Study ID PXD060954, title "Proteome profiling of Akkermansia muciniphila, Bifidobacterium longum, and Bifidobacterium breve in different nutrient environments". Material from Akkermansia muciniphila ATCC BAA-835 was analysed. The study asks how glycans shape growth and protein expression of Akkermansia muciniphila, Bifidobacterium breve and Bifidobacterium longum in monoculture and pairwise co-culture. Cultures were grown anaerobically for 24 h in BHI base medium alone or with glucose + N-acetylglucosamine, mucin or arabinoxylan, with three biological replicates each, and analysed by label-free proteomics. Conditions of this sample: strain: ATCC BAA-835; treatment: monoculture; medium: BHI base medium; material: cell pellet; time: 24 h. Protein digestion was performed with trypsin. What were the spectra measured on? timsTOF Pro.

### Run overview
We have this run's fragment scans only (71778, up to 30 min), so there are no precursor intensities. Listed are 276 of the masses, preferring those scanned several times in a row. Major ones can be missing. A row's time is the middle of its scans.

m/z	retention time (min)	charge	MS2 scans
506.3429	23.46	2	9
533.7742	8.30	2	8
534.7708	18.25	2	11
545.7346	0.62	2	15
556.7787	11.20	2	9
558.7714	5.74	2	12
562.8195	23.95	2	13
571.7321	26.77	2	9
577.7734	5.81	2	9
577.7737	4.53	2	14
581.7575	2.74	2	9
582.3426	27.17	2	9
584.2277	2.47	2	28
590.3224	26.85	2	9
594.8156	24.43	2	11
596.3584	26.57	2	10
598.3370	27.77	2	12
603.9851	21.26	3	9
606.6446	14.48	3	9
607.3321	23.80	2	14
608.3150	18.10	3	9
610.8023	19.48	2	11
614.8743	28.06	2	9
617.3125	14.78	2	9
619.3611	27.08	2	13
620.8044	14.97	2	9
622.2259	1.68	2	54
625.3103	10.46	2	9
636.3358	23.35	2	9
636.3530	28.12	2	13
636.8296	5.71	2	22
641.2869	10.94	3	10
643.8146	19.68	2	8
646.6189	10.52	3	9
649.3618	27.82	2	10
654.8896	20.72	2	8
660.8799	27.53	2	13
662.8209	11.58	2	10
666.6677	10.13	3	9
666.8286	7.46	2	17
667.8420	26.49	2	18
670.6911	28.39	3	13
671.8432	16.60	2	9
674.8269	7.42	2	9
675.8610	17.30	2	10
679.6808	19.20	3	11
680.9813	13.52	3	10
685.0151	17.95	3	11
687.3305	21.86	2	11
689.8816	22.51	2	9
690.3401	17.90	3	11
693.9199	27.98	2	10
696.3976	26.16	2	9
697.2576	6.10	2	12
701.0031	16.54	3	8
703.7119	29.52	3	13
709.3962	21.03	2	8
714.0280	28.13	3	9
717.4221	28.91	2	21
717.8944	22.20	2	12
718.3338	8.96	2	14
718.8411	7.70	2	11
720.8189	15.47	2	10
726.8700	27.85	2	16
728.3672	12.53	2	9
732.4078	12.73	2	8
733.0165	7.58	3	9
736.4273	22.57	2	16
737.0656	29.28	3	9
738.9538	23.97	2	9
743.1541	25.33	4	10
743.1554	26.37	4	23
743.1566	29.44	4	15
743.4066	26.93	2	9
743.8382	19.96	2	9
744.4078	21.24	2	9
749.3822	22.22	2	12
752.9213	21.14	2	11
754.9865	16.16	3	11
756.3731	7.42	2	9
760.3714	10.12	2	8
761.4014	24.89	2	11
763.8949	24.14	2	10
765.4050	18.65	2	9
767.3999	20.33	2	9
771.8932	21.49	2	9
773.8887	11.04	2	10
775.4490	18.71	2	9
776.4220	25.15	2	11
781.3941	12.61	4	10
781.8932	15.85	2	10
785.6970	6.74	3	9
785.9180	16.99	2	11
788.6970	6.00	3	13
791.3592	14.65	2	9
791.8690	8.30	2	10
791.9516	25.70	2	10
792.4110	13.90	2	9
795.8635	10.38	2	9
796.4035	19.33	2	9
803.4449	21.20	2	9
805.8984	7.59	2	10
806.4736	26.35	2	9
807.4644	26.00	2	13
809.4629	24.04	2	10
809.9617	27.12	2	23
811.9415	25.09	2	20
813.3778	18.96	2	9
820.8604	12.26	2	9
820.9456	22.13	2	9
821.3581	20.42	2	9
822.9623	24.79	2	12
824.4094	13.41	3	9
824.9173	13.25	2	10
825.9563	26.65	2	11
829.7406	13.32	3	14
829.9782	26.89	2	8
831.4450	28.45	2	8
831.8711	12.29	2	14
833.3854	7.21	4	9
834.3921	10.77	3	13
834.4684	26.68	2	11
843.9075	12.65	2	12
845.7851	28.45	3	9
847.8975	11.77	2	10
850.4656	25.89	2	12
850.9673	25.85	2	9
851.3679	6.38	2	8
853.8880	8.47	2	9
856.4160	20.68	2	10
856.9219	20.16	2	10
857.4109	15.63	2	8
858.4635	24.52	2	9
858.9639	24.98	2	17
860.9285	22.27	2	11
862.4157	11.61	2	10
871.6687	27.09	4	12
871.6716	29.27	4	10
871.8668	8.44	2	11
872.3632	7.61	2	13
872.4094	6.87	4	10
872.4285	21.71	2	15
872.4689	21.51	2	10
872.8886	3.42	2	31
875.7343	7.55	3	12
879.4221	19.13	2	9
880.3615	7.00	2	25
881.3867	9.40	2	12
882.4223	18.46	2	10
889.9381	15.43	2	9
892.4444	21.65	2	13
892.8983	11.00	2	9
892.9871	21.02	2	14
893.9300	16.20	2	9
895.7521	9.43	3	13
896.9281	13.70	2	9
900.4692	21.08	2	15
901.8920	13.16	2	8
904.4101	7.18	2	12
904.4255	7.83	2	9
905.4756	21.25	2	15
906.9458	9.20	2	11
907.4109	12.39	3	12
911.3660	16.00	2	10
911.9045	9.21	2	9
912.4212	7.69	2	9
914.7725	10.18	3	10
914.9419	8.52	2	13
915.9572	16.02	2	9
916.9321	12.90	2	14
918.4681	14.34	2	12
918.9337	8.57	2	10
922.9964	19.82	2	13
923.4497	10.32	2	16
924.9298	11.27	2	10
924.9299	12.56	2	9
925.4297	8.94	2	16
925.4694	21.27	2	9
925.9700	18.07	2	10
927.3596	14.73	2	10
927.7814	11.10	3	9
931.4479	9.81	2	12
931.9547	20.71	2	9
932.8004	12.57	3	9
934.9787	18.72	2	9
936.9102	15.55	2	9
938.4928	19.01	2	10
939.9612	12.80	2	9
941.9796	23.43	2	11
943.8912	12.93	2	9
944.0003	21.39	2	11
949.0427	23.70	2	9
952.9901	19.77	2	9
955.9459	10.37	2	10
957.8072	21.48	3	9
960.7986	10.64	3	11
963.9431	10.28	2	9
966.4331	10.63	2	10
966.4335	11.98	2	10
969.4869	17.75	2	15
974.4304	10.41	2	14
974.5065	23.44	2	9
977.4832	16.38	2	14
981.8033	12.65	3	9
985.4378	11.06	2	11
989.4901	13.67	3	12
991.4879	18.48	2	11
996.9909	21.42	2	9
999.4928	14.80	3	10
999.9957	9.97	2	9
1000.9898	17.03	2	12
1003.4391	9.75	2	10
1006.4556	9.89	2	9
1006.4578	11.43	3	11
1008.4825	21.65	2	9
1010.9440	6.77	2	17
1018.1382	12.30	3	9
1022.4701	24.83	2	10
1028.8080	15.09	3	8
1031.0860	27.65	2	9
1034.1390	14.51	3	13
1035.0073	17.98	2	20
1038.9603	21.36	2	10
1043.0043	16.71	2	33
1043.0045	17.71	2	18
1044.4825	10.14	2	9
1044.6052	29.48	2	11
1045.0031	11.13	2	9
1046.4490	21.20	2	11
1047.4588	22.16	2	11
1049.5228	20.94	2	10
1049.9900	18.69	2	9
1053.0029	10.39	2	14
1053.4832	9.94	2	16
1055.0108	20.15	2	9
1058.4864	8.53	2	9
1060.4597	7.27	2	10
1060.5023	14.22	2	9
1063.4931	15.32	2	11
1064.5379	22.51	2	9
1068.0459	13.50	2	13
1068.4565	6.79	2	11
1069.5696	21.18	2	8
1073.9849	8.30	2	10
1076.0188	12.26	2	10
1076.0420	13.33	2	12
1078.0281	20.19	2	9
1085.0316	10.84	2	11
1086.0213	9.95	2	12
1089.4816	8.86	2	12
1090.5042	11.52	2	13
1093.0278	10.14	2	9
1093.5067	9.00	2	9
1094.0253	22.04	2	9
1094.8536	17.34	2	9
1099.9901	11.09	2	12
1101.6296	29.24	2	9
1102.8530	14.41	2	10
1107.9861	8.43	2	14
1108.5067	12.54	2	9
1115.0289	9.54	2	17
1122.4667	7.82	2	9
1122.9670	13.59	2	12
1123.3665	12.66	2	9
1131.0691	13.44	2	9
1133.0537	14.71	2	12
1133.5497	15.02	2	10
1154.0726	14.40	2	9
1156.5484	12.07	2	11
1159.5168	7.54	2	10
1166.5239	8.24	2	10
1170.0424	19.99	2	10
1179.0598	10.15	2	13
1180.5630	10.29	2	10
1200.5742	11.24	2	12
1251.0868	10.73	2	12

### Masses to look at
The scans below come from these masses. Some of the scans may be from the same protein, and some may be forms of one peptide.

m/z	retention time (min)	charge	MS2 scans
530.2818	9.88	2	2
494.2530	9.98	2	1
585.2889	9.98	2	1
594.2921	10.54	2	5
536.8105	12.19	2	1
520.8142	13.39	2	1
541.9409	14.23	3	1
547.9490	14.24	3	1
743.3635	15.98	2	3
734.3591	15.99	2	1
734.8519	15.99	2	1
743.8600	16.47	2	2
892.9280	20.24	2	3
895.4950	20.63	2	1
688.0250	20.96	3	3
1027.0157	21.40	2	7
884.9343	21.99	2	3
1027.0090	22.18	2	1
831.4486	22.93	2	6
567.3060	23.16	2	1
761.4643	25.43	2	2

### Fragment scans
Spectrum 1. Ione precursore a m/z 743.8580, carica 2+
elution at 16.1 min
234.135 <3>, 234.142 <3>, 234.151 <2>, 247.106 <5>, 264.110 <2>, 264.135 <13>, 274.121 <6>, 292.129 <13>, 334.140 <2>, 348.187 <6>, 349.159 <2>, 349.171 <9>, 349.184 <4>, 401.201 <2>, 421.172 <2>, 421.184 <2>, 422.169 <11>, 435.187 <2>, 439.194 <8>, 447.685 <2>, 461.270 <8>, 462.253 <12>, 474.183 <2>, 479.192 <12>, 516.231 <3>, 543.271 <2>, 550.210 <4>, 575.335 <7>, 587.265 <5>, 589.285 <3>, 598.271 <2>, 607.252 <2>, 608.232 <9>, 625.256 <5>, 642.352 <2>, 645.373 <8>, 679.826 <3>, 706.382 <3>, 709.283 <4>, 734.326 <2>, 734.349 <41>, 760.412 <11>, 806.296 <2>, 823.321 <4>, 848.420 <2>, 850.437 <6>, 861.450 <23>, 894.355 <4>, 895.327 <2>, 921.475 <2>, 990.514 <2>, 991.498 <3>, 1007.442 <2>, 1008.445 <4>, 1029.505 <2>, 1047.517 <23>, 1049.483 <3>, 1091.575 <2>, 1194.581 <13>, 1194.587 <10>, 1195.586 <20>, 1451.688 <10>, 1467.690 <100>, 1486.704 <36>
Peaks accounted for:
m/z 234.142: y(2)+
m/z 348.187: y(3)+
m/z 461.270: y(4)+
m/z 760.412: y(7)+
m/z 861.450: y(8)+
m/z 990.514: y(9)+
m/z 1047.517: y(10)+
m/z 1194.587: y(11)+
m/z 292.129: b(2)+
m/z 439.194: b(3)+
m/z 625.256: b(5)+
m/z 1029.505: y(10)-H2O+
m/z 589.285: y(11)-NH3++
m/z 274.121: b(2)-H2O+
m/z 421.184: b(3)-H2O+
m/z 422.169: b(3)-NH3+
m/z 479.192: b(4)-NH3+
m/z 607.252: b(5)-H2O+
m/z 608.232: b(5)-NH3+
m/z 709.283: b(6)-NH3+
m/z 823.321: b(7)-H2O+
m/z 894.355: b(8)-H2O+
m/z 895.327: b(8)-NH3+
m/z 1007.442: b(9)-H2O+
m/z 264.135: a(2)+
m/z 734.349: precursor-H2O++
m/z 401.201: internal-TDAI
m/z 435.187: internal-FGET
m/z 1008.445: b(9)-H2O+ isotope
m/z 1195.586: y(11)+ isotope
Leading candidate: QYFGETDAIINSK as its M+1 isotope, 90%
From: Triosephosphate isomerase (tpiA, B2UP29)

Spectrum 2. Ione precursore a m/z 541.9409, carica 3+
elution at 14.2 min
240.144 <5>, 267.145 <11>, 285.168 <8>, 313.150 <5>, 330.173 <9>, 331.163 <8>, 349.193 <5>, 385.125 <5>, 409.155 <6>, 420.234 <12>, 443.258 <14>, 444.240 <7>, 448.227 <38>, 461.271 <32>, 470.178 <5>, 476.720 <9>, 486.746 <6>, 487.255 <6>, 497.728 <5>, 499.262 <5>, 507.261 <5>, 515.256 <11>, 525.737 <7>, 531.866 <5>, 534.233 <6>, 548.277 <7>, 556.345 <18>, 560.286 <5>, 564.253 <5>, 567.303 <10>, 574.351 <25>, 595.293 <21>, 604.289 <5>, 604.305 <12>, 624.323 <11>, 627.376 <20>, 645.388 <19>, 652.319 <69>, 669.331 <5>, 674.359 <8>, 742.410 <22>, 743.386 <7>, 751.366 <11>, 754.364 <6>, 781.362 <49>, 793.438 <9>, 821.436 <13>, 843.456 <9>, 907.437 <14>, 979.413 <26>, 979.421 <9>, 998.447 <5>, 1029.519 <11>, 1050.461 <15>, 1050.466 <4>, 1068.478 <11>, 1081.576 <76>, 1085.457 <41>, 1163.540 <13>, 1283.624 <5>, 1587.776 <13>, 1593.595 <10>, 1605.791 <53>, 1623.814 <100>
Peaks accounted for:
m/z 461.271: y(4)+
m/z 574.351: y(5)+
m/z 645.388: y(6)+
m/z 742.410: y(7)+
m/z 843.456: y(8)+
m/z 486.746: y(9)++
m/z 1029.519: y(10)+
m/z 515.256: y(10)++
m/z 285.168: b(2)+
m/z 448.227: b(3)+
m/z 595.293: b(4)+
m/z 652.319: b(5)+
m/z 781.362: b(6)+
m/z 979.421: b(8)+
m/z 1050.466: b(9)+
m/z 525.737: b(9)++
m/z 1163.540: b(10)+
m/z 330.173: y(3)-H2O+
m/z 331.163: y(3)-NH3+
m/z 443.258: y(4)-H2O+
m/z 444.240: y(4)-NH3+
m/z 556.345: y(5)-H2O+
m/z 627.376: y(6)-H2O+
m/z 420.234: a(3)+
m/z 567.303: a(4)+
m/z 624.323: a(5)+
m/z 1623.814: precursor+
Leading candidate: RQYFGETD[Dehydrated]AIINSK, 65%; RQYFGET[Dehydrated]DAIINSK, 25%
Positional isomers that this scan does not fully resolve.
From: Triosephosphate isomerase (tpiA, B2UP29)

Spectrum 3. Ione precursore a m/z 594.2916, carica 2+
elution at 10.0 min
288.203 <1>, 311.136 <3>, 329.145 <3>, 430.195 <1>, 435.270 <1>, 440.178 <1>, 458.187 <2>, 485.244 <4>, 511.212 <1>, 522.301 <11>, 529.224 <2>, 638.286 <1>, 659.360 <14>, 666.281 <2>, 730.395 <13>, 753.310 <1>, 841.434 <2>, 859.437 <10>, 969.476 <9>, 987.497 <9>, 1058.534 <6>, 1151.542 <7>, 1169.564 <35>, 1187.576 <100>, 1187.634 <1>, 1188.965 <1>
Peaks accounted for:
m/z 288.203: y(2)+
m/z 435.270: y(3)+
m/z 522.301: y(4)+
m/z 659.360: y(5)+
m/z 730.395: y(6)+
m/z 859.437: y(7)+
m/z 987.497: y(8)+
m/z 1058.534: y(9)+
m/z 329.145: b(3)+
m/z 458.187: b(4)+
m/z 529.224: b(5)+
m/z 666.281: b(6)+
m/z 753.310: b(7)+
m/z 841.434: y(7)-H2O+
m/z 485.244: y(8)-H2O++
m/z 311.136: b(3)-H2O+
m/z 440.178: b(4)-H2O+
m/z 511.212: b(5)-H2O+
m/z 430.195: a(4)+
m/z 638.286: a(6)+
m/z 1187.576: precursor+
Leading candidate: EAQEAHSFIR, 99%
From: Triosephosphate isomerase (tpiA, B2UP29)

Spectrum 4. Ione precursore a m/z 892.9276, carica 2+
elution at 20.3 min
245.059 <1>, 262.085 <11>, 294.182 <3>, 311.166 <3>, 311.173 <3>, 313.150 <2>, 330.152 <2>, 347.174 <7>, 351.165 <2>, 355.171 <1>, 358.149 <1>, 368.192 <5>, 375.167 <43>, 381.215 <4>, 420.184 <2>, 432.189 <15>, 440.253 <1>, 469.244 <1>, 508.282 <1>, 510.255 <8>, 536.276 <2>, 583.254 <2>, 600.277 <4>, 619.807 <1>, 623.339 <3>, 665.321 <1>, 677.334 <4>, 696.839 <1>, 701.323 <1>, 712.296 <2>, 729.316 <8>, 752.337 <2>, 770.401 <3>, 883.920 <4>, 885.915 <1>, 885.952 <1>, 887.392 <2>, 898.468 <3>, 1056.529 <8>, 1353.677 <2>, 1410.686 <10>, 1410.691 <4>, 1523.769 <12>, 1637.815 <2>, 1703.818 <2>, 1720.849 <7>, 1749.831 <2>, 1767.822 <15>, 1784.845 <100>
Peaks accounted for:
m/z 294.182: y(2)+
m/z 381.215: y(3)+
m/z 510.255: y(4)+
m/z 623.339: y(5)+
m/z 770.401: y(6)+
m/z 898.468: y(7)+
m/z 1056.529: y(9)+
m/z 1353.677: y(12)+
m/z 677.334: y(12)++
m/z 1410.691: y(13)+
m/z 1523.769: y(14)+
m/z 1637.815: y(15)+
m/z 262.085: b(2)+
m/z 375.167: b(3)+
m/z 432.189: b(4)+
m/z 600.277: b(6)+
m/z 729.316: b(7)+
m/z 887.392: b(9)+
m/z 619.807: y(11)-H2O++
m/z 696.839: y(13)-H2O++
m/z 245.059: b(2)-NH3+
m/z 311.173: b(3)-CH4SO+
m/z 358.149: b(3)-NH3+
m/z 368.192: b(4)-CH4SO+
m/z 583.254: b(6)-NH3+
m/z 665.321: b(7)-CH4SO+
m/z 712.296: b(7)-NH3+
m/z 347.174: a(3)+
m/z 701.323: a(7)+
m/z 883.920: precursor-H2O++
m/z 1784.845: precursor+
Leading candidate: M[Oxidation]NIGPAEGTQFIESFK, 99%
From: Triosephosphate isomerase (tpiA, B2UP29)

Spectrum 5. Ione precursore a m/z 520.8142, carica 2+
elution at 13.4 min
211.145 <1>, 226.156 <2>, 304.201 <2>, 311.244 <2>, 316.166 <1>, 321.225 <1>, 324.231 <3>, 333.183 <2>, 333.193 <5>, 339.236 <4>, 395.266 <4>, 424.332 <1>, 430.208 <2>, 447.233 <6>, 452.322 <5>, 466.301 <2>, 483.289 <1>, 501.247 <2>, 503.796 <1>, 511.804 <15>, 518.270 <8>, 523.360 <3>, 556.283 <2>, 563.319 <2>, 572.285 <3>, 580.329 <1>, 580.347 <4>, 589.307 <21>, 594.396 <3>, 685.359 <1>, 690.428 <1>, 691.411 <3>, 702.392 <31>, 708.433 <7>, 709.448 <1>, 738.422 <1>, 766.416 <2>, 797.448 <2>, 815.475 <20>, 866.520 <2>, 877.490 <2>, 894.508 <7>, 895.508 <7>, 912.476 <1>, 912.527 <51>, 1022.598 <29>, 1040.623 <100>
Peaks accounted for:
m/z 333.193: y(2)+
m/z 447.233: y(3)+
m/z 518.270: y(4)+
m/z 589.307: y(5)+
m/z 702.392: y(6)+
m/z 815.475: y(7)+
m/z 912.527: y(8)+
m/z 226.156: b(2)+
m/z 339.236: b(3)+
m/z 452.322: b(4)+
m/z 523.360: b(5)+
m/z 594.396: b(6)+
m/z 708.433: b(7)+
m/z 316.166: y(2)-NH3+
m/z 430.208: y(3)-NH3+
m/z 501.247: y(4)-NH3+
m/z 572.285: y(5)-NH3+
m/z 685.359: y(6)-NH3+
m/z 895.508: y(8)-NH3+
m/z 321.225: b(3)-H2O+
m/z 690.428: b(7)-H2O+
m/z 691.411: b(7)-NH3+
m/z 877.490: b(8)-NH3+
m/z 311.244: a(3)+
m/z 511.804: precursor-H2O++
m/z 1040.623: precursor+
m/z 211.145: internal-PI
m/z 395.266: internal-PIIA
m/z 466.301: internal-PIIAA
m/z 580.347: internal-PIIAAN
Leading candidate: KPIIAANWK, 99%
From: Triosephosphate isomerase (tpiA, B2UP29)

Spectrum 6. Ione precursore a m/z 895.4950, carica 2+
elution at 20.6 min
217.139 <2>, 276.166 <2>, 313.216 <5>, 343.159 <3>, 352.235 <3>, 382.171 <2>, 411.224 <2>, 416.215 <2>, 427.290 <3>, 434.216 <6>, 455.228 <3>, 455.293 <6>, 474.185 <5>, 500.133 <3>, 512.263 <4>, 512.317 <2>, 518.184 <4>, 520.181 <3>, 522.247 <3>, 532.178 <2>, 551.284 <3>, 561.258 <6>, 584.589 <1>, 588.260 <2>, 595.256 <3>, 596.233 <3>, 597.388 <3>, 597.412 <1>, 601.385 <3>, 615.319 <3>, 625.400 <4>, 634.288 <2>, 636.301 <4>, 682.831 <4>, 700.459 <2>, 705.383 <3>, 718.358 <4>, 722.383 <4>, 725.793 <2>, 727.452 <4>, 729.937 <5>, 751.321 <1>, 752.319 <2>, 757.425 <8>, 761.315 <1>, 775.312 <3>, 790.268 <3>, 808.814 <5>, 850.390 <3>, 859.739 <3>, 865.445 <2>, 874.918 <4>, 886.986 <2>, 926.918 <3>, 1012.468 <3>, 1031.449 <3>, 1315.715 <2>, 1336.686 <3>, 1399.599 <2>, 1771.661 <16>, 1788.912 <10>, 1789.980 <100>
Peaks accounted for:
m/z 455.293: b(5)+
m/z 512.317: b(6)+
m/z 625.400: b(7)+
m/z 416.215: y(4)-H2O+
m/z 597.412: a(7)+
m/z 886.986: precursor-NH3++
m/z 1789.980: precursor+
Leading candidate: KAIAAGITPIFC[Carbamidomethyl]IGETK, 60%; something unlisted, 40%
From: Triosephosphate isomerase (tpiA, B2UP29), if the peptide is right

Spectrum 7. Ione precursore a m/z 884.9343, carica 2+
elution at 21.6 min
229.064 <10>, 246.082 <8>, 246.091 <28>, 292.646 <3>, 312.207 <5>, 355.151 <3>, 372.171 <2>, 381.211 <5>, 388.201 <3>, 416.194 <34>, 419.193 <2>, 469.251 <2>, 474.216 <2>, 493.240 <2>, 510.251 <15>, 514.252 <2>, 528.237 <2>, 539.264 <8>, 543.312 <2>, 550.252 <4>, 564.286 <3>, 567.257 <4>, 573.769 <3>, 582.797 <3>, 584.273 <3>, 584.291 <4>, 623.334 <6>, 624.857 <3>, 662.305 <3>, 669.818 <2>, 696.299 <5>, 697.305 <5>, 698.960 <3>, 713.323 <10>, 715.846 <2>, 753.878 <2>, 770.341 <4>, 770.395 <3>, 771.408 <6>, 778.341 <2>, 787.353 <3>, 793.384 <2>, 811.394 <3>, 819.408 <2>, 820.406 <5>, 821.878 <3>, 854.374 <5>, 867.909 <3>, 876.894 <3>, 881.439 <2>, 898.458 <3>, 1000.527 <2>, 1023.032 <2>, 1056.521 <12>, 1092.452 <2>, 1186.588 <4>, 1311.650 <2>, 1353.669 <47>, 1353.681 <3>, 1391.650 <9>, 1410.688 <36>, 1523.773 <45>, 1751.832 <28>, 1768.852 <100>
Compared with scan 4, this peptide measures about 15.99 Da lighter. The peaks in common include that scan's y(4)+, y(5)+, y(6)+, y(7)+, y(9)+, y(12)+, y(13)+ and y(14)+. Moved by the same mass: scan 4's b(4)+ to 416.194, b(6)+ to 584.291, b(7)+ to 713.323.
Peaks accounted for:
m/z 381.211: y(3)+
m/z 510.251: y(4)+
m/z 623.334: y(5)+
m/z 770.395: y(6)+
m/z 898.458: y(7)+
m/z 1056.521: y(9)+
m/z 1353.669: y(12)+
m/z 1410.688: y(13)+
m/z 1523.773: y(14)+
m/z 819.408: y(15)++
m/z 246.091: b(2)+
m/z 416.194: b(4)+
m/z 584.291: b(6)+
m/z 713.323: b(7)+
m/z 770.341: b(8)+
m/z 881.439: y(7)-NH3+
m/z 753.878: y(14)-NH3++
m/z 229.064: b(2)-NH3+
m/z 567.257: b(6)-NH3+
m/z 696.299: b(7)-NH3+
m/z 854.374: b(9)-NH3+
m/z 388.201: a(4)+
m/z 1768.852: precursor+
Leading candidate: MNIGPAEGTQFIESFK, 99%
From: Triosephosphate isomerase (tpiA, B2UP29)

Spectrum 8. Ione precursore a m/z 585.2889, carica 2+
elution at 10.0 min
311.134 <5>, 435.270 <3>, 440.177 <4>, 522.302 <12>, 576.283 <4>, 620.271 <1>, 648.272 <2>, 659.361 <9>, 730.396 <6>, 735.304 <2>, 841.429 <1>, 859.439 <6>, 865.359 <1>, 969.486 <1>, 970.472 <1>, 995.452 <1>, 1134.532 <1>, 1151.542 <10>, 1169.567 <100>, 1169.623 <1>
Relative to scan 3, the neutral mass is about 18.01 Da lighter. Shared peaks include that scan's y(3)+, y(4)+, y(5)+, y(6)+ and y(7)+. Moved by the same mass: scan 3's b(3)+ to 311.134, b(4)+ to 440.177, b(6)+ to 648.272, b(7)+ to 735.304.
Peaks accounted for:
m/z 435.270: y(3)+
m/z 522.302: y(4)+
m/z 659.361: y(5)+
m/z 730.396: y(6)+
m/z 859.439: y(7)+
m/z 311.134: b(3)+
m/z 440.177: b(4)+
m/z 648.272: b(6)+
m/z 735.304: b(7)+
m/z 995.452: b(9)+
m/z 841.429: y(7)-H2O+
m/z 969.486: y(8)-H2O+
m/z 970.472: y(8)-NH3+
m/z 576.283: precursor-H2O++
m/z 1169.567: precursor+
Leading candidate: E[Dehydrated]AQEAHSFIR, 85%; something unlisted, 15%
From: Triosephosphate isomerase (tpiA, B2UP29)

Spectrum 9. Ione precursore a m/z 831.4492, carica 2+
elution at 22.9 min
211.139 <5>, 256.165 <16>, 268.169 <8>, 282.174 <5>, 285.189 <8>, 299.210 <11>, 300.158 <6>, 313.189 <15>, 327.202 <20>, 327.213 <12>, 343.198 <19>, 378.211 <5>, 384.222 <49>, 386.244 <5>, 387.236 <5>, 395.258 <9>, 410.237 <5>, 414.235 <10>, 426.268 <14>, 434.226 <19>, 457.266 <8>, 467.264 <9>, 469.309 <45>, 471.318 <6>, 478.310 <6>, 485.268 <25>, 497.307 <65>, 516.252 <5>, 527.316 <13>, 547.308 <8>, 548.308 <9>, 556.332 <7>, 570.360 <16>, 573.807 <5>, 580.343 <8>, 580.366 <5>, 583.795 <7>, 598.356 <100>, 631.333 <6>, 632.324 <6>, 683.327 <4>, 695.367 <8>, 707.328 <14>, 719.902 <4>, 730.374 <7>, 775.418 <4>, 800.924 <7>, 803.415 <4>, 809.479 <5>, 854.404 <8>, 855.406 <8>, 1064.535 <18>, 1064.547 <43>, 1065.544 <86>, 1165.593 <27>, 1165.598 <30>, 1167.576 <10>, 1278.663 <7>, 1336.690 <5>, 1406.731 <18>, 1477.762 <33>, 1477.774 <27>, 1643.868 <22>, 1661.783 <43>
Peaks accounted for:
m/z 434.226: y(4)+
m/z 547.308: y(5)+
m/z 707.328: y(6)+
m/z 854.404: y(7)+
m/z 1064.547: y(9)+
m/z 1165.593: y(10)+
m/z 1278.663: y(11)+
m/z 1406.731: y(13)+
m/z 1477.774: y(14)+
m/z 256.165: b(3)+
m/z 327.202: b(4)+
m/z 384.222: b(5)+
m/z 497.307: b(6)+
m/z 598.356: b(7)+
m/z 631.333: y(11)-NH3++
m/z 695.367: y(13)-NH3++
m/z 730.374: y(14)-H2O++
m/z 580.343: b(7)-H2O+
m/z 299.210: a(4)+
m/z 469.309: a(6)+
m/z 570.360: a(7)+
m/z 313.189: internal-IAAG
m/z 343.198: internal-AGIT
m/z 855.406: y(7)+ isotope
Leading candidate: AIAAGITPIFC[Carbamidomethyl]IGETK, 99%
From: Triosephosphate isomerase (tpiA, B2UP29)

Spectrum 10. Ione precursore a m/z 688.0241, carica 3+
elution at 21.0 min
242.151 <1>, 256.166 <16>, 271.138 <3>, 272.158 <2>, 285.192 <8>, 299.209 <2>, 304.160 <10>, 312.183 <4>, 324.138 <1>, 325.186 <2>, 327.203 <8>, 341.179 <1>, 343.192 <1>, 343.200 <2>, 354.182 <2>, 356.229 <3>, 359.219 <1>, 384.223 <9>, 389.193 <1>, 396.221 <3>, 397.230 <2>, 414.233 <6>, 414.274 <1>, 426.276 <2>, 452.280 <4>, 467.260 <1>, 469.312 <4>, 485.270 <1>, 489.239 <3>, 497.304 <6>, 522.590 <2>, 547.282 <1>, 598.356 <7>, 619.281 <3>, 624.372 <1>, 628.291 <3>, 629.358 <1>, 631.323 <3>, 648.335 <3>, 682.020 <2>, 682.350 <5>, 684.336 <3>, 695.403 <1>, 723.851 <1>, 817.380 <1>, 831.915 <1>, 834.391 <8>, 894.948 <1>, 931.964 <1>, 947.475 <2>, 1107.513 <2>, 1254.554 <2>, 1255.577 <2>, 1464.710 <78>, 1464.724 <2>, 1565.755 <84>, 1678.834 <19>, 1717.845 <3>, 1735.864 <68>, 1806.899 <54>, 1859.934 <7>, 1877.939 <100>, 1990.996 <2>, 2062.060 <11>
Compared with scan 9, the neutral mass is about 400.17 Da heavier. Shared peaks include that scan's b(3)+, b(4)+, b(5)+, b(6)+ and b(7)+. Shifted by that mass: that scan's y(4)+ to 834.391 (y(7)+ here), y(5)+ to 947.475 (y(8)+ here), y(6)+ to 1107.513 (y(9)+ here), y(7)+ to 1254.554 (y(10)+ here), y(9)+ to 1464.710 (y(12)+ here).
Peaks accounted for:
m/z 304.160: y(2)+
m/z 547.282: y(4)+
m/z 648.335: y(5)+
m/z 389.193: y(6)++
m/z 834.391: y(7)+
m/z 947.475: y(8)+
m/z 1107.513: y(9)+
m/z 1254.554: y(10)+
m/z 684.336: y(11)++
m/z 1464.710: y(12)+
m/z 1565.755: y(13)+
m/z 1678.834: y(14)+
m/z 1735.864: y(15)+
m/z 1806.899: y(16)+
m/z 1877.939: y(17)+
m/z 1990.996: y(18)+
m/z 256.166: b(3)+
m/z 327.203: b(4)+
m/z 384.223: b(5)+
m/z 497.304: b(6)+
m/z 598.356: b(7)+
m/z 695.403: b(8)+
m/z 817.380: y(7)-NH3+
m/z 619.281: y(10)-NH3++
m/z 723.851: y(12)-H2O++
m/z 1717.845: y(15)-H2O+
m/z 894.948: y(16)-H2O++
m/z 1859.934: y(17)-H2O+
m/z 299.209: a(4)+
m/z 356.229: a(5)+
m/z 469.312: a(6)+
m/z 682.020: precursor-H2O+++
m/z 682.350: precursor-NH3+++
m/z 2062.060: precursor+
m/z 242.151: internal-AGI
m/z 272.158: internal-GIT
m/z 631.323: internal-PIFC[Carbamidomethyl]I
Leading candidate: AIAAGITPIFC[Carbamidomethyl]IGETKDER, 99%
From: Triosephosphate isomerase (tpiA, B2UP29)

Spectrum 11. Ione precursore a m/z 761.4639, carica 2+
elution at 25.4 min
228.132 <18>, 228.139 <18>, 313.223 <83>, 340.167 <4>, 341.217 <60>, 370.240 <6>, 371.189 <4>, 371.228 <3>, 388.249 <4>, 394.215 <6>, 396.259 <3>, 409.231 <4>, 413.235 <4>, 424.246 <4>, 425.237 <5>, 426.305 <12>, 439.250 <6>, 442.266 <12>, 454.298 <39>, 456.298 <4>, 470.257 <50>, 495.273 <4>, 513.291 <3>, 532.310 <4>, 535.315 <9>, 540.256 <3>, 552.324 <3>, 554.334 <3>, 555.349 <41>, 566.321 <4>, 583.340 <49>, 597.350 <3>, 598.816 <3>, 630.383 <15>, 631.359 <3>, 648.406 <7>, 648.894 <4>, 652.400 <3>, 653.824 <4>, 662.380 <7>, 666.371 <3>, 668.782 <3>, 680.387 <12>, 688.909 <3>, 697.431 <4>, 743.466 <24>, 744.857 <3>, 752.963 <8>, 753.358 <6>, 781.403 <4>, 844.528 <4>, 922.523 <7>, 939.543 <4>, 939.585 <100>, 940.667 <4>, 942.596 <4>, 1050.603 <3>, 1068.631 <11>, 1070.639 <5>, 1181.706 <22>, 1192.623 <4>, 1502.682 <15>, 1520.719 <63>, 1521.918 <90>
Peaks accounted for:
m/z 388.249: y(3)+
m/z 630.383: y(5)+
m/z 743.466: y(6)+
m/z 939.585: y(8)+
m/z 1068.631: y(9)+
m/z 1181.706: y(10)+
m/z 228.132: b(3)+
m/z 341.217: b(4)+
m/z 454.298: b(5)+
m/z 583.340: b(6)+
m/z 680.387: b(7)+
m/z 370.240: y(3)-H2O+
m/z 371.228: y(3)-NH3+
m/z 1050.603: y(9)-H2O+
m/z 662.380: b(7)-H2O+
m/z 313.223: a(4)+
m/z 426.305: a(5)+
m/z 555.349: a(6)+
m/z 652.400: a(7)+
m/z 752.963: precursor-NH3++
m/z 1521.918: precursor+
m/z 371.189: internal-EIQ
m/z 413.235: internal-GILE
m/z 439.250: internal-LEPV
Leading candidate: LGGILEPVLEIQLK, 60%; LGGILEPVLEIQIK, 35%
I/L variants: identical fragment masses.
From: Triosephosphate isomerase (tpiA, B2UP29)

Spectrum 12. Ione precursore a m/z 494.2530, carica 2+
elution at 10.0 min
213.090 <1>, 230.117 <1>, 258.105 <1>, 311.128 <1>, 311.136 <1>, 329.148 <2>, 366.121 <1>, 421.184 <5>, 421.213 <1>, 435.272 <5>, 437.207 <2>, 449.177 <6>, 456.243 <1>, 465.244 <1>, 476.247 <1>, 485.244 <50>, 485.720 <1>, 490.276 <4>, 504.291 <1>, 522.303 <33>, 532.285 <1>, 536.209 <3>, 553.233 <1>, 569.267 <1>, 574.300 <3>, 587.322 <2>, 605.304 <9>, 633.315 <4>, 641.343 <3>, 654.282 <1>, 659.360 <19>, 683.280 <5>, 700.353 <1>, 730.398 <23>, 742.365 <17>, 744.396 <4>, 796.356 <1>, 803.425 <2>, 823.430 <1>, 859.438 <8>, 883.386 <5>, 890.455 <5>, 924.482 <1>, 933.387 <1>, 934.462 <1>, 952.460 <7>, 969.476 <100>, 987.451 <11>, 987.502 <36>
Compared with scan 3, this peptide measures about 200.08 Da lighter. Recurring here: that scan's y(3)+, y(4)+, y(5)+, y(6)+ and y(7)+. Moved by the same mass: scan 3's b(4)+ to 258.105 (b(2)+ here), b(5)+ to 329.148 (b(3)+ here), b(7)+ to 553.233 (b(5)+ here).
Peaks accounted for:
m/z 435.272: y(3)+
m/z 522.303: y(4)+
m/z 659.360: y(5)+
m/z 730.398: y(6)+
m/z 859.438: y(7)+
m/z 258.105: b(2)+
m/z 329.148: b(3)+
m/z 553.233: b(5)+
m/z 504.291: y(4)-H2O+
m/z 641.343: y(5)-H2O+
m/z 421.213: y(7)-H2O++
m/z 311.136: b(3)-H2O+
m/z 449.177: b(4)-NH3+
m/z 536.209: b(5)-NH3+
m/z 683.280: b(6)-NH3+
m/z 796.356: b(7)-NH3+
m/z 230.117: a(2)+
m/z 485.244: precursor-H2O++
m/z 987.502: precursor+
Leading candidate: QEAHSFIR, 99%
From: Triosephosphate isomerase (tpiA, B2UP29)

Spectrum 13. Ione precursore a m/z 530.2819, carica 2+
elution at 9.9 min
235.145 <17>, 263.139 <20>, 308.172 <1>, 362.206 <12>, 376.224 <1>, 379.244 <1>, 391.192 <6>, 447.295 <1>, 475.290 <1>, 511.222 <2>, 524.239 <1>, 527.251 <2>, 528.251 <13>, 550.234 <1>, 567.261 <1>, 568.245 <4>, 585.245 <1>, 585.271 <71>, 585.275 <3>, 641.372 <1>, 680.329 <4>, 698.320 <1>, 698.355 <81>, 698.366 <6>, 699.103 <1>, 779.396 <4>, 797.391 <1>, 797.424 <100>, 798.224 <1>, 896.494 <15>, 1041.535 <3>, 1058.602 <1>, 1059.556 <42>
Peaks accounted for:
m/z 391.192: y(3)+
m/z 528.251: y(4)+
m/z 585.275: y(5)+
m/z 698.355: y(6)+
m/z 797.424: y(7)+
m/z 896.494: y(8)+
m/z 263.139: b(2)+
m/z 362.206: b(3)+
m/z 475.290: b(4)+
m/z 511.222: y(4)-NH3+
m/z 567.261: y(5)-H2O+
m/z 568.245: y(5)-NH3+
m/z 235.145: a(2)+
m/z 447.295: a(4)+
m/z 1059.556: precursor+
m/z 308.172: internal-LGH
Leading candidate: YVVLGHSER, 99%
From: Triosephosphate isomerase (tpiA, B2UP29)

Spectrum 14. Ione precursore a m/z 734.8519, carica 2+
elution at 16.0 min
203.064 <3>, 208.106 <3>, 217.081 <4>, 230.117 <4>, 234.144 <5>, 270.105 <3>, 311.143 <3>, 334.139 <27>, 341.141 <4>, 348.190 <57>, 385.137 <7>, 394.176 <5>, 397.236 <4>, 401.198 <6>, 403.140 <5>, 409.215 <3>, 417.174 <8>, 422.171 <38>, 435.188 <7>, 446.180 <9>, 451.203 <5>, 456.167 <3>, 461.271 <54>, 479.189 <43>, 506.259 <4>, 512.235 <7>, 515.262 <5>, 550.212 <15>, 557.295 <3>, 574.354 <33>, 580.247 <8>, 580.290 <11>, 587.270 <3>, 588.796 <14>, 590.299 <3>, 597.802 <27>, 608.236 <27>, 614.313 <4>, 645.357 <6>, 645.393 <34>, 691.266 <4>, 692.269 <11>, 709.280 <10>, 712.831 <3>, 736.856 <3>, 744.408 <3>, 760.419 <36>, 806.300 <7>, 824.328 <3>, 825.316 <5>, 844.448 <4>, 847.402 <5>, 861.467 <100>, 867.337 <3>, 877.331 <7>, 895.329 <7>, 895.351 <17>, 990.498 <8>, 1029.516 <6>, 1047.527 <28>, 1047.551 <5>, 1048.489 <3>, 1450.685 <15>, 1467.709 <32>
Peaks accounted for:
m/z 234.144: y(2)+
m/z 348.190: y(3)+
m/z 461.271: y(4)+
m/z 574.354: y(5)+
m/z 645.393: y(6)+
m/z 760.419: y(7)+
m/z 861.467: y(8)+
m/z 990.498: y(9)+
m/z 1047.527: y(10)+
m/z 597.802: y(11)++
m/z 422.171: b(3)+
m/z 479.189: b(4)+
m/z 608.236: b(5)+
m/z 709.280: b(6)+
m/z 895.351: b(8)+
m/z 844.448: y(8)-NH3+
m/z 1029.516: y(10)-H2O+
m/z 515.262: y(10)-H2O++
m/z 588.796: y(11)-H2O++
m/z 691.266: b(6)-H2O+
m/z 806.300: b(7)-H2O+
m/z 877.331: b(8)-H2O+
m/z 394.176: a(3)+
m/z 217.081: internal-TD
m/z 334.139: internal-FGE
m/z 435.188: internal-FGET
Leading candidate: [Gln->pyro-Glu]-QYFGETDAIINSK, 99%
From: Triosephosphate isomerase (tpiA, B2UP29)

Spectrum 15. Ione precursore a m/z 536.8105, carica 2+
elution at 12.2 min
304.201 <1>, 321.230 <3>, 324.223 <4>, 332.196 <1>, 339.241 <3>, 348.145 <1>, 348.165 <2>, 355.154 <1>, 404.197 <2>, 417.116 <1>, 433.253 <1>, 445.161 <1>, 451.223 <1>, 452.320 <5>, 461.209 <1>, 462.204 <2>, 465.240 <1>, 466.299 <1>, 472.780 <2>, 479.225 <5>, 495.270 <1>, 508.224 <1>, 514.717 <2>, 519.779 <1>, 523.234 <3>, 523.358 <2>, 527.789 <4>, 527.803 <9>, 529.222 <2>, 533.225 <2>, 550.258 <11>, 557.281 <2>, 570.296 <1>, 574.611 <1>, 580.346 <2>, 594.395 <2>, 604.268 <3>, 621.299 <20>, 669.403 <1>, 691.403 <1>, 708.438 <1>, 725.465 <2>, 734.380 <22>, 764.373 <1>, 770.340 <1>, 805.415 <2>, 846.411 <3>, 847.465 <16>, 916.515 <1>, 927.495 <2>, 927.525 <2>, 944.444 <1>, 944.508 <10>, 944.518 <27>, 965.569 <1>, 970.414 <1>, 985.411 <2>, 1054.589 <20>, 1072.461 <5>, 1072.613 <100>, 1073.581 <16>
Against scan 5, this peptide measures about 31.99 Da heavier. The peaks in common include scan 5's b(3)+, b(4)+, b(5)+, b(6)+ and b(7)+. Shifted by that mass: that scan's y(3)+ to 479.225, y(4)+ to 550.258, y(5)+ to 621.299, y(6)+ to 734.380, y(7)+ to 847.465.
Peaks accounted for:
m/z 479.225: y(3)+
m/z 550.258: y(4)+
m/z 621.299: y(5)+
m/z 734.380: y(6)+
m/z 847.465: y(7)+
m/z 944.518: y(8)+
m/z 339.241: b(3)+
m/z 452.320: b(4)+
m/z 523.358: b(5)+
m/z 594.395: b(6)+
m/z 708.438: b(7)+
m/z 461.209: y(3)-H2O+
m/z 604.268: y(5)-NH3+
m/z 927.495: y(8)-NH3+
m/z 321.230: b(3)-H2O+
m/z 691.403: b(7)-NH3+
m/z 527.803: precursor-H2O++
m/z 1072.613: precursor+
m/z 466.299: internal-PIIAA
m/z 580.346: internal-PIIAAN
Leading candidate: KPIIAANW[Dioxidation]K, 90%
From: Triosephosphate isomerase (tpiA, B2UP29)

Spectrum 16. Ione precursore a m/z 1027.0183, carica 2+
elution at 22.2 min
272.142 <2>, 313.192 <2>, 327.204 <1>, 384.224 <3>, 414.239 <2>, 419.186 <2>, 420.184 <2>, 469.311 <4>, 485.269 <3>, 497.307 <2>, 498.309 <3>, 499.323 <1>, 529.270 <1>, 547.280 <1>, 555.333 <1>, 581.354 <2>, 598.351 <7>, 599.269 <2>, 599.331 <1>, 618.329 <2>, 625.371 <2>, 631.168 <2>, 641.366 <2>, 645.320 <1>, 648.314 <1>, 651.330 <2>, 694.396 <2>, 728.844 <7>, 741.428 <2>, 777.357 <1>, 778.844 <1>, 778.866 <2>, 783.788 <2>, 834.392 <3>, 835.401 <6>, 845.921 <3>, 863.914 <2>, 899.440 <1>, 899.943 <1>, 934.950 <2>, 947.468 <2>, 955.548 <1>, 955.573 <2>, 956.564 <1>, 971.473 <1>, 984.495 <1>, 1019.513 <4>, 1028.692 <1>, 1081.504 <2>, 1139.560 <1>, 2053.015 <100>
Relative to scan 10, this peptide measures about 9.03 Da lighter. Shared peaks include that scan's b(4)+, b(5)+, b(6)+, b(7)+, y(4)+, y(7)+ and y(8)+.
Peaks accounted for:
m/z 419.186: y(3)+
m/z 547.280: y(4)+
m/z 834.392: y(7)+
m/z 947.468: y(8)+
m/z 778.866: y(13)++
m/z 835.401: y(14)++
m/z 863.914: y(15)++
m/z 899.440: y(16)++
m/z 934.950: y(17)++
m/z 327.204: b(4)+
m/z 384.224: b(5)+
m/z 497.307: b(6)+
m/z 598.351: b(7)+
m/z 955.573: b(10)+
m/z 529.270: y(4)-H2O+
m/z 469.311: a(6)+
m/z 2053.015: precursor+
m/z 899.943: y(16)++ isotope
Leading candidate: AIAAGITPIFC[Trioxidation]IGETKDER, 85%; something unlisted, 15%
From: Triosephosphate isomerase (tpiA, B2UP29)

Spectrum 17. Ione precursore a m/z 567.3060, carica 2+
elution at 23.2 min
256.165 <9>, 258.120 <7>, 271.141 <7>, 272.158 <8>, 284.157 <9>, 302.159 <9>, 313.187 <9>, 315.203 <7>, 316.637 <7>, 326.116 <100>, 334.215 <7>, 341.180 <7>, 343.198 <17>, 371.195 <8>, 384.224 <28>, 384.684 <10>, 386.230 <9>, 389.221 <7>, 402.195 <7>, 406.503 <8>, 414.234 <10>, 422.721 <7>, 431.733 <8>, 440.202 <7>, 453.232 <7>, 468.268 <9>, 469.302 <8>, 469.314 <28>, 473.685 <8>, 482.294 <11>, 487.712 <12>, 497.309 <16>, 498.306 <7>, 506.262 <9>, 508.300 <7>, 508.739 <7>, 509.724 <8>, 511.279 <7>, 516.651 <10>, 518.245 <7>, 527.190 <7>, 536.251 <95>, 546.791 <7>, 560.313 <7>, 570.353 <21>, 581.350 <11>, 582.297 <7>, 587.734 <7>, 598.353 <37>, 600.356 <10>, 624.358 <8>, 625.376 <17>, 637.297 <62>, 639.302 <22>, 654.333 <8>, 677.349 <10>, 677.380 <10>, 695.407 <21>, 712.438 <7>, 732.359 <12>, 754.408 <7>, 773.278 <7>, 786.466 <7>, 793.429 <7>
Relative to scan 9, this peptide measures about 528.29 Da lighter. The peaks in common include scan 9's b(3)+, b(5)+, b(6)+ and b(7)+. Moved by the same mass: that scan's y(7)+ to 326.116 (y(2)+ here), y(9)+ to 536.251 (y(4)+ here), y(10)+ to 637.297 (y(5)+ here).
Peaks accounted for:
m/z 326.116: y(2)+
m/z 536.251: y(4)+
m/z 637.297: y(5)+
m/z 256.165: b(3)+
m/z 384.224: b(5)+
m/z 497.309: b(6)+
m/z 598.353: b(7)+
m/z 695.407: b(8)+
m/z 518.245: y(4)-H2O+
m/z 469.314: a(6)+
m/z 272.158: internal-GIT
m/z 313.187: internal-IAAG
m/z 343.198: internal-AGIT
Leading candidate: AIAAGITPIFC[Carbamidomethyl], 98%
From: Triosephosphate isomerase (tpiA, B2UP29)

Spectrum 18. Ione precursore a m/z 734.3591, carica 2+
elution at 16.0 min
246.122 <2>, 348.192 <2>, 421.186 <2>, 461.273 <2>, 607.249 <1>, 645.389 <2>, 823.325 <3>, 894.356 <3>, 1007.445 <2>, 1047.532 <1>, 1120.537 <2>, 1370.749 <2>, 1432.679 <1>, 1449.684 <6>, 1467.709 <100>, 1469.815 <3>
Peaks accounted for: no ion series assigned
Leading candidate: unidentified

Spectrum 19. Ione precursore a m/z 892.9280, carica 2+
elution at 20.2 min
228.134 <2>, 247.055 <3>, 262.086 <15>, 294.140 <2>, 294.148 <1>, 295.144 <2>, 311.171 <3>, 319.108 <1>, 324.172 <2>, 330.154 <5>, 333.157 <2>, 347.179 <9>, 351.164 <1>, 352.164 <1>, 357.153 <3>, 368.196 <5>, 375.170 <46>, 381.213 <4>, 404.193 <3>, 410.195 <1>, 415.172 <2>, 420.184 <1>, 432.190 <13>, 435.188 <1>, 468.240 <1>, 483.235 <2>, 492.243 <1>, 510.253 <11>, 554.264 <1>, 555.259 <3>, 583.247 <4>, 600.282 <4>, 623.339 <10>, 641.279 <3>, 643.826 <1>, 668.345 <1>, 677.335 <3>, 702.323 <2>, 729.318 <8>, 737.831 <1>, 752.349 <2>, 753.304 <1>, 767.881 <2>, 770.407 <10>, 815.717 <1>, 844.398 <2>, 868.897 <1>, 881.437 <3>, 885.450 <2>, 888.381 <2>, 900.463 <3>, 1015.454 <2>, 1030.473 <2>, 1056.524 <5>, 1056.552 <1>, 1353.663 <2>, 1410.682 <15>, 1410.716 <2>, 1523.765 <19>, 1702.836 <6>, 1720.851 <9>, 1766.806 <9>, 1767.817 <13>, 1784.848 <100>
The same precursor as scan 4 and at about the same time. Recurring here: that scan's y(4)+, y(5)+, y(6)+, y(9)+, y(12)+, y(12)++, y(13)+ and y(14)+.
Peaks accounted for:
m/z 381.213: y(3)+
m/z 510.253: y(4)+
m/z 623.339: y(5)+
m/z 770.407: y(6)+
m/z 1056.524: y(9)+
m/z 1353.663: y(12)+
m/z 677.335: y(12)++
m/z 1410.682: y(13)+
m/z 1523.765: y(14)+
m/z 262.086: b(2)+
m/z 375.170: b(3)+
m/z 432.190: b(4)+
m/z 600.282: b(6)+
m/z 729.318: b(7)+
m/z 1015.454: b(10)+
m/z 492.243: y(4)-H2O+
m/z 881.437: y(7)-NH3+
m/z 311.171: b(3)-CH4SO+
m/z 357.153: b(3)-H2O+
m/z 415.172: b(4)-NH3+
m/z 583.247: b(6)-NH3+
m/z 347.179: a(3)+
m/z 404.193: a(4)+
m/z 1784.848: precursor+
m/z 228.134: internal-NI
Leading candidate: M[Oxidation]NIGPAEGTQFIESFK, 99%
From: Triosephosphate isomerase (tpiA, B2UP29)

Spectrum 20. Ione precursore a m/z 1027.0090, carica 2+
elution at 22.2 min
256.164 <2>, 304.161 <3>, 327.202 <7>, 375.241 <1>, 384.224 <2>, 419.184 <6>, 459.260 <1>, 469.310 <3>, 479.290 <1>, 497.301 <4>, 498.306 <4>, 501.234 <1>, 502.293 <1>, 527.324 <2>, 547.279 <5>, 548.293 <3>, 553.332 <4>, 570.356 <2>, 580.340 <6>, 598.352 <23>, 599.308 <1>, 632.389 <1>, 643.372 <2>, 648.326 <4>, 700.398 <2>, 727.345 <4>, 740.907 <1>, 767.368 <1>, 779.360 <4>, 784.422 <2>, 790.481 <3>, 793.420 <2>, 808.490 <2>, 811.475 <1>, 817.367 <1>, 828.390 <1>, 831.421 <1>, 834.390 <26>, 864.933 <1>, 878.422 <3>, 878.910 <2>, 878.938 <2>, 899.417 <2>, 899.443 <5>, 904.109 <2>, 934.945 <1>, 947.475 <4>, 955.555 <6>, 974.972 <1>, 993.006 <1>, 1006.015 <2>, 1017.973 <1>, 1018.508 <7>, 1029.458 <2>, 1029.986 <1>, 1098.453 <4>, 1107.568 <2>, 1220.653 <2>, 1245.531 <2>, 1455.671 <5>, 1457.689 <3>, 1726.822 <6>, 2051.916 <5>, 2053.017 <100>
The same precursor as scan 16 and at about the same time. The peaks in common include that scan's b(7)+, b(10)+, y(3)+, y(4)+, y(7)+, y(8)+, y(16)++ and y(17)++.
Peaks accounted for:
m/z 304.161: y(2)+
m/z 419.184: y(3)+
m/z 547.279: y(4)+
m/z 648.326: y(5)+
m/z 834.390: y(7)+
m/z 947.475: y(8)+
m/z 1098.453: y(9)+
m/z 1245.531: y(10)+
m/z 1455.671: y(12)+
m/z 1726.822: y(15)+
m/z 899.443: y(16)++
m/z 934.945: y(17)++
m/z 256.164: b(3)+
m/z 327.202: b(4)+
m/z 384.224: b(5)+
m/z 497.301: b(6)+
m/z 598.352: b(7)+
m/z 808.490: b(9)+
m/z 955.555: b(10)+
m/z 817.367: y(7)-NH3+
m/z 479.290: b(6)-H2O+
m/z 580.340: b(7)-H2O+
m/z 790.481: b(9)-H2O+
m/z 469.310: a(6)+
m/z 570.356: a(7)+
m/z 1018.508: precursor-NH3++
m/z 2053.017: precursor+
m/z 459.260: internal-TPIF
Leading candidate: AIAAGITPIFC[Trioxidation]IGETKDER, 90%
From: Triosephosphate isomerase (tpiA, B2UP29)

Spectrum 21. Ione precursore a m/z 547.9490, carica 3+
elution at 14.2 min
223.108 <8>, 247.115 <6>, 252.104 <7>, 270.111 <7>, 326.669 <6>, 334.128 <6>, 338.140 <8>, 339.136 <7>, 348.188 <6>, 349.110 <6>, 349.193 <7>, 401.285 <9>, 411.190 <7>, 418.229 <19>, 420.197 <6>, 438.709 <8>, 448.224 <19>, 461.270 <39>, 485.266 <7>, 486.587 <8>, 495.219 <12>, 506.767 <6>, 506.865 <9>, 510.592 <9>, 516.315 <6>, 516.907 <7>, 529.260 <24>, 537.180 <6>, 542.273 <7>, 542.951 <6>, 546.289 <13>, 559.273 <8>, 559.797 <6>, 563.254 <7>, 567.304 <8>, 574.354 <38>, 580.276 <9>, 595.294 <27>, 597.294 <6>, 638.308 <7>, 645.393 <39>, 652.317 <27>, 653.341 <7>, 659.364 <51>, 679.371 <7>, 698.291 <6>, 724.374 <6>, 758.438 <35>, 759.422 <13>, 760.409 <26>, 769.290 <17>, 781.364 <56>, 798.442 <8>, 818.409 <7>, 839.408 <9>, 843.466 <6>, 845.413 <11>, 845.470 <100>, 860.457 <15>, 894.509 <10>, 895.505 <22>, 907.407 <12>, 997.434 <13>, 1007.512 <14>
Against scan 14, the neutral mass is about 173.14 Da heavier. Recurring here: scan 14's y(3)+, y(4)+, y(5)+, y(6)+ and y(7)+. Shifted by that mass: that scan's b(3)+ to 595.294 (b(4)+ here), b(4)+ to 652.317 (b(5)+ here), b(5)+ to 781.364 (b(6)+ here).
Peaks accounted for:
m/z 348.188: y(3)+
m/z 461.270: y(4)+
m/z 574.354: y(5)+
m/z 645.393: y(6)+
m/z 760.409: y(7)+
m/z 448.224: b(3)+
m/z 595.294: b(4)+
m/z 652.317: b(5)+
m/z 326.669: b(5)++
m/z 781.364: b(6)+
m/z 997.434: b(8)+
m/z 843.466: y(8)-H2O+
m/z 567.304: a(4)+
m/z 542.273: precursor-NH3+++
Leading candidate: RQYFGETDAIINSK, 90%
From: Triosephosphate isomerase (tpiA, B2UP29)
Further peaks fit a co-eluting peptide: SYSVLQGVDK, charge 2, m/z 548.29; its peaks: y(4)+ 418.229, y(5)+ 546.289, y(7)+ 758.438, y(8)+ 845.470

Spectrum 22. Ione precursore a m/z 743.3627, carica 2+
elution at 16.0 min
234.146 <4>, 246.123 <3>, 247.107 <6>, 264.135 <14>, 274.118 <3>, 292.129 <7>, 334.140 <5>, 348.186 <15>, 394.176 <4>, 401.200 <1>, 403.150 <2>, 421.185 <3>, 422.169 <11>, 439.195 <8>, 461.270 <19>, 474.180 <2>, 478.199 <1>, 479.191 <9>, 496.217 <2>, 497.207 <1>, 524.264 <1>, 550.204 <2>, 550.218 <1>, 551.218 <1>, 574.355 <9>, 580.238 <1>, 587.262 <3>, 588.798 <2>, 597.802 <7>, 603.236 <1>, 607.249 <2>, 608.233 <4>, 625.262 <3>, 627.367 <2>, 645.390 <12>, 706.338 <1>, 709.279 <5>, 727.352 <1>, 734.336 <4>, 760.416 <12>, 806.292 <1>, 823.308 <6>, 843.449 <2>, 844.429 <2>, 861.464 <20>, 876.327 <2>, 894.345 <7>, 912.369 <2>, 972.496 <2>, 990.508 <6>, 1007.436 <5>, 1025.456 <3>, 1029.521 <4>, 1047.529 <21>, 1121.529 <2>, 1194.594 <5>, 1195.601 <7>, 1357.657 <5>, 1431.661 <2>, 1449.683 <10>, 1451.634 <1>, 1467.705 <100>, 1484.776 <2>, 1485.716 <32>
Relative to scan 14, the neutral mass is about 17.02 Da heavier. Shared peaks include that scan's y(4)+, y(5)+, y(6)+, y(7)+, y(8)+, y(9)+, y(10)+ and y(11)++. Moved by the same mass: that scan's b(3)+ to 439.195, b(4)+ to 496.217, b(5)+ to 625.262, b(8)+ to 912.369.
Peaks accounted for:
m/z 234.146: y(2)+
m/z 348.186: y(3)+
m/z 461.270: y(4)+
m/z 574.355: y(5)+
m/z 645.390: y(6)+
m/z 760.416: y(7)+
m/z 861.464: y(8)+
m/z 990.508: y(9)+
m/z 1047.529: y(10)+
m/z 524.264: y(10)++
m/z 1194.594: y(11)+
m/z 597.802: y(11)++
m/z 1357.657: y(12)+
m/z 292.129: b(2)+
m/z 439.195: b(3)+
m/z 496.217: b(4)+
m/z 625.262: b(5)+
m/z 912.369: b(8)+
m/z 1025.456: b(9)+
m/z 843.449: y(8)-H2O+
m/z 844.429: y(8)-NH3+
m/z 972.496: y(9)-H2O+
m/z 1029.521: y(10)-H2O+
m/z 588.798: y(11)-H2O++
m/z 274.118: b(2)-H2O+
m/z 421.185: b(3)-H2O+
m/z 422.169: b(3)-NH3+
m/z 479.191: b(4)-NH3+
m/z 607.249: b(5)-H2O+
m/z 608.233: b(5)-NH3+
m/z 709.279: b(6)-NH3+
m/z 1007.436: b(9)-H2O+
m/z 264.135: a(2)+
m/z 1485.716: precursor+
m/z 334.140: internal-FGE
m/z 401.200: internal-TDAI
Leading candidate: QYFGETDAIINSK, 99%
From: Triosephosphate isomerase (tpiA, B2UP29)

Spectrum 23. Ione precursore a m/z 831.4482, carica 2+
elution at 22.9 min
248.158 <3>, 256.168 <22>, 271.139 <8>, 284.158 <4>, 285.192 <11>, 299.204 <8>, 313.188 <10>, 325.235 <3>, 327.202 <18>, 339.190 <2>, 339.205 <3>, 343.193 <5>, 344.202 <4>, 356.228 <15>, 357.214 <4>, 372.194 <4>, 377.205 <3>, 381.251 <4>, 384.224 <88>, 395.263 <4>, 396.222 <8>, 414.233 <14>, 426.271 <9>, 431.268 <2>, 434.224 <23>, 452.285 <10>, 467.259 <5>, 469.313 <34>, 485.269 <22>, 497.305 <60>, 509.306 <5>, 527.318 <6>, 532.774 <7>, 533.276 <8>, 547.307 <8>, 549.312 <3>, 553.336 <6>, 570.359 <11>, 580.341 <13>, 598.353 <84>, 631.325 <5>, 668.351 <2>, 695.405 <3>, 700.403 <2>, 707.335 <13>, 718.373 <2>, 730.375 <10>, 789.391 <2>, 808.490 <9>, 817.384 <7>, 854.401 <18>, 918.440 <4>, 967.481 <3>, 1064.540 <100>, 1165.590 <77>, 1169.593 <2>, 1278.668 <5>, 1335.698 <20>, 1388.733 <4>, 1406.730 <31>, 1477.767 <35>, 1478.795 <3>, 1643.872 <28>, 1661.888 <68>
The same precursor as scan 9 and at about the same time. The peaks in common include that scan's y(5)+, y(6)+, y(7)+, y(9)+, y(10)+, y(11)+, y(13)+ and y(14)+.
Peaks accounted for:
m/z 248.158: y(2)+
m/z 377.205: y(3)+
m/z 434.224: y(4)+
m/z 547.307: y(5)+
m/z 707.335: y(6)+
m/z 854.401: y(7)+
m/z 967.481: y(8)+
m/z 1064.540: y(9)+
m/z 532.774: y(9)++
m/z 1165.590: y(10)+
m/z 1278.668: y(11)+
m/z 1335.698: y(12)+
m/z 668.351: y(12)++
m/z 1406.730: y(13)+
m/z 1477.767: y(14)+
m/z 256.168: b(3)+
m/z 327.202: b(4)+
m/z 384.224: b(5)+
m/z 497.305: b(6)+
m/z 598.353: b(7)+
m/z 695.405: b(8)+
m/z 808.490: b(9)+
m/z 631.325: y(11)-NH3++
m/z 1388.733: y(13)-H2O+
m/z 730.375: y(14)-H2O++
m/z 580.341: b(7)-H2O+
m/z 356.228: a(5)+
m/z 469.313: a(6)+
m/z 570.359: a(7)+
m/z 1661.888: precursor+
m/z 313.188: internal-IAAG
m/z 533.276: y(9)++ isotope
Leading candidate: AIAAGITPIFC[Carbamidomethyl]IGETK, 99%
From: Triosephosphate isomerase (tpiA, B2UP29)

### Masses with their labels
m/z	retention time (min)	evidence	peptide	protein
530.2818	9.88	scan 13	YVVLGHSER	tpiA
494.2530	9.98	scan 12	QEAHSFIR	tpiA
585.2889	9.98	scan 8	E[Dehydrated]AQEAHSFIR	tpiA
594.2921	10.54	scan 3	EAQEAHSFIR	tpiA
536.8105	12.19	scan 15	KPIIAANW[Dioxidation]K	tpiA
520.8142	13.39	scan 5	KPIIAANWK	tpiA
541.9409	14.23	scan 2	RQYFGETD[Dehydrated]AIINSK (site uncertain)	tpiA
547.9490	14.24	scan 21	RQYFGETDAIINSK	tpiA
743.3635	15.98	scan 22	QYFGETDAIINSK	tpiA
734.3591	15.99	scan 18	unassigned	-
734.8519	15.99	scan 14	[Gln->pyro-Glu]-QYFGETDAIINSK	tpiA
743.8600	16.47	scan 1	QYFGETDAIINSK as its M+1 isotope	tpiA
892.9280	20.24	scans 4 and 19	M[Oxidation]NIGPAEGTQFIESFK	tpiA
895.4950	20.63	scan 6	KAIAAGITPIFC[Carbamidomethyl]IGETK (uncertain)	tpiA, if the peptide is right
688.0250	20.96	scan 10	AIAAGITPIFC[Carbamidomethyl]IGETKDER	tpiA
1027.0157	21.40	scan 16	AIAAGITPIFC[Trioxidation]IGETKDER	tpiA
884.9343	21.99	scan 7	MNIGPAEGTQFIESFK	tpiA
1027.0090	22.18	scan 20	AIAAGITPIFC[Trioxidation]IGETKDER	tpiA
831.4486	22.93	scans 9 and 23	AIAAGITPIFC[Carbamidomethyl]IGETK	tpiA
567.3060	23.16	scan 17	AIAAGITPIFC[Carbamidomethyl]	tpiA
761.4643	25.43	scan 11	LGGILEPVLEIQLK (I or L uncertain)	tpiA

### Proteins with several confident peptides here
- Scans 1, 2, 3, 4, 5, 7, 8, 9, 10, 11, 12, 13, 14, 15, 16, 17, 19, 20, 21, 22 and 23: 11 peptides of Triosephosphate isomerase (tpiA, B2UP29). These scans cover residues 4-28, 93-115, 119-151 and 185-194 of its 254 residues. Scan 6 may belong here too.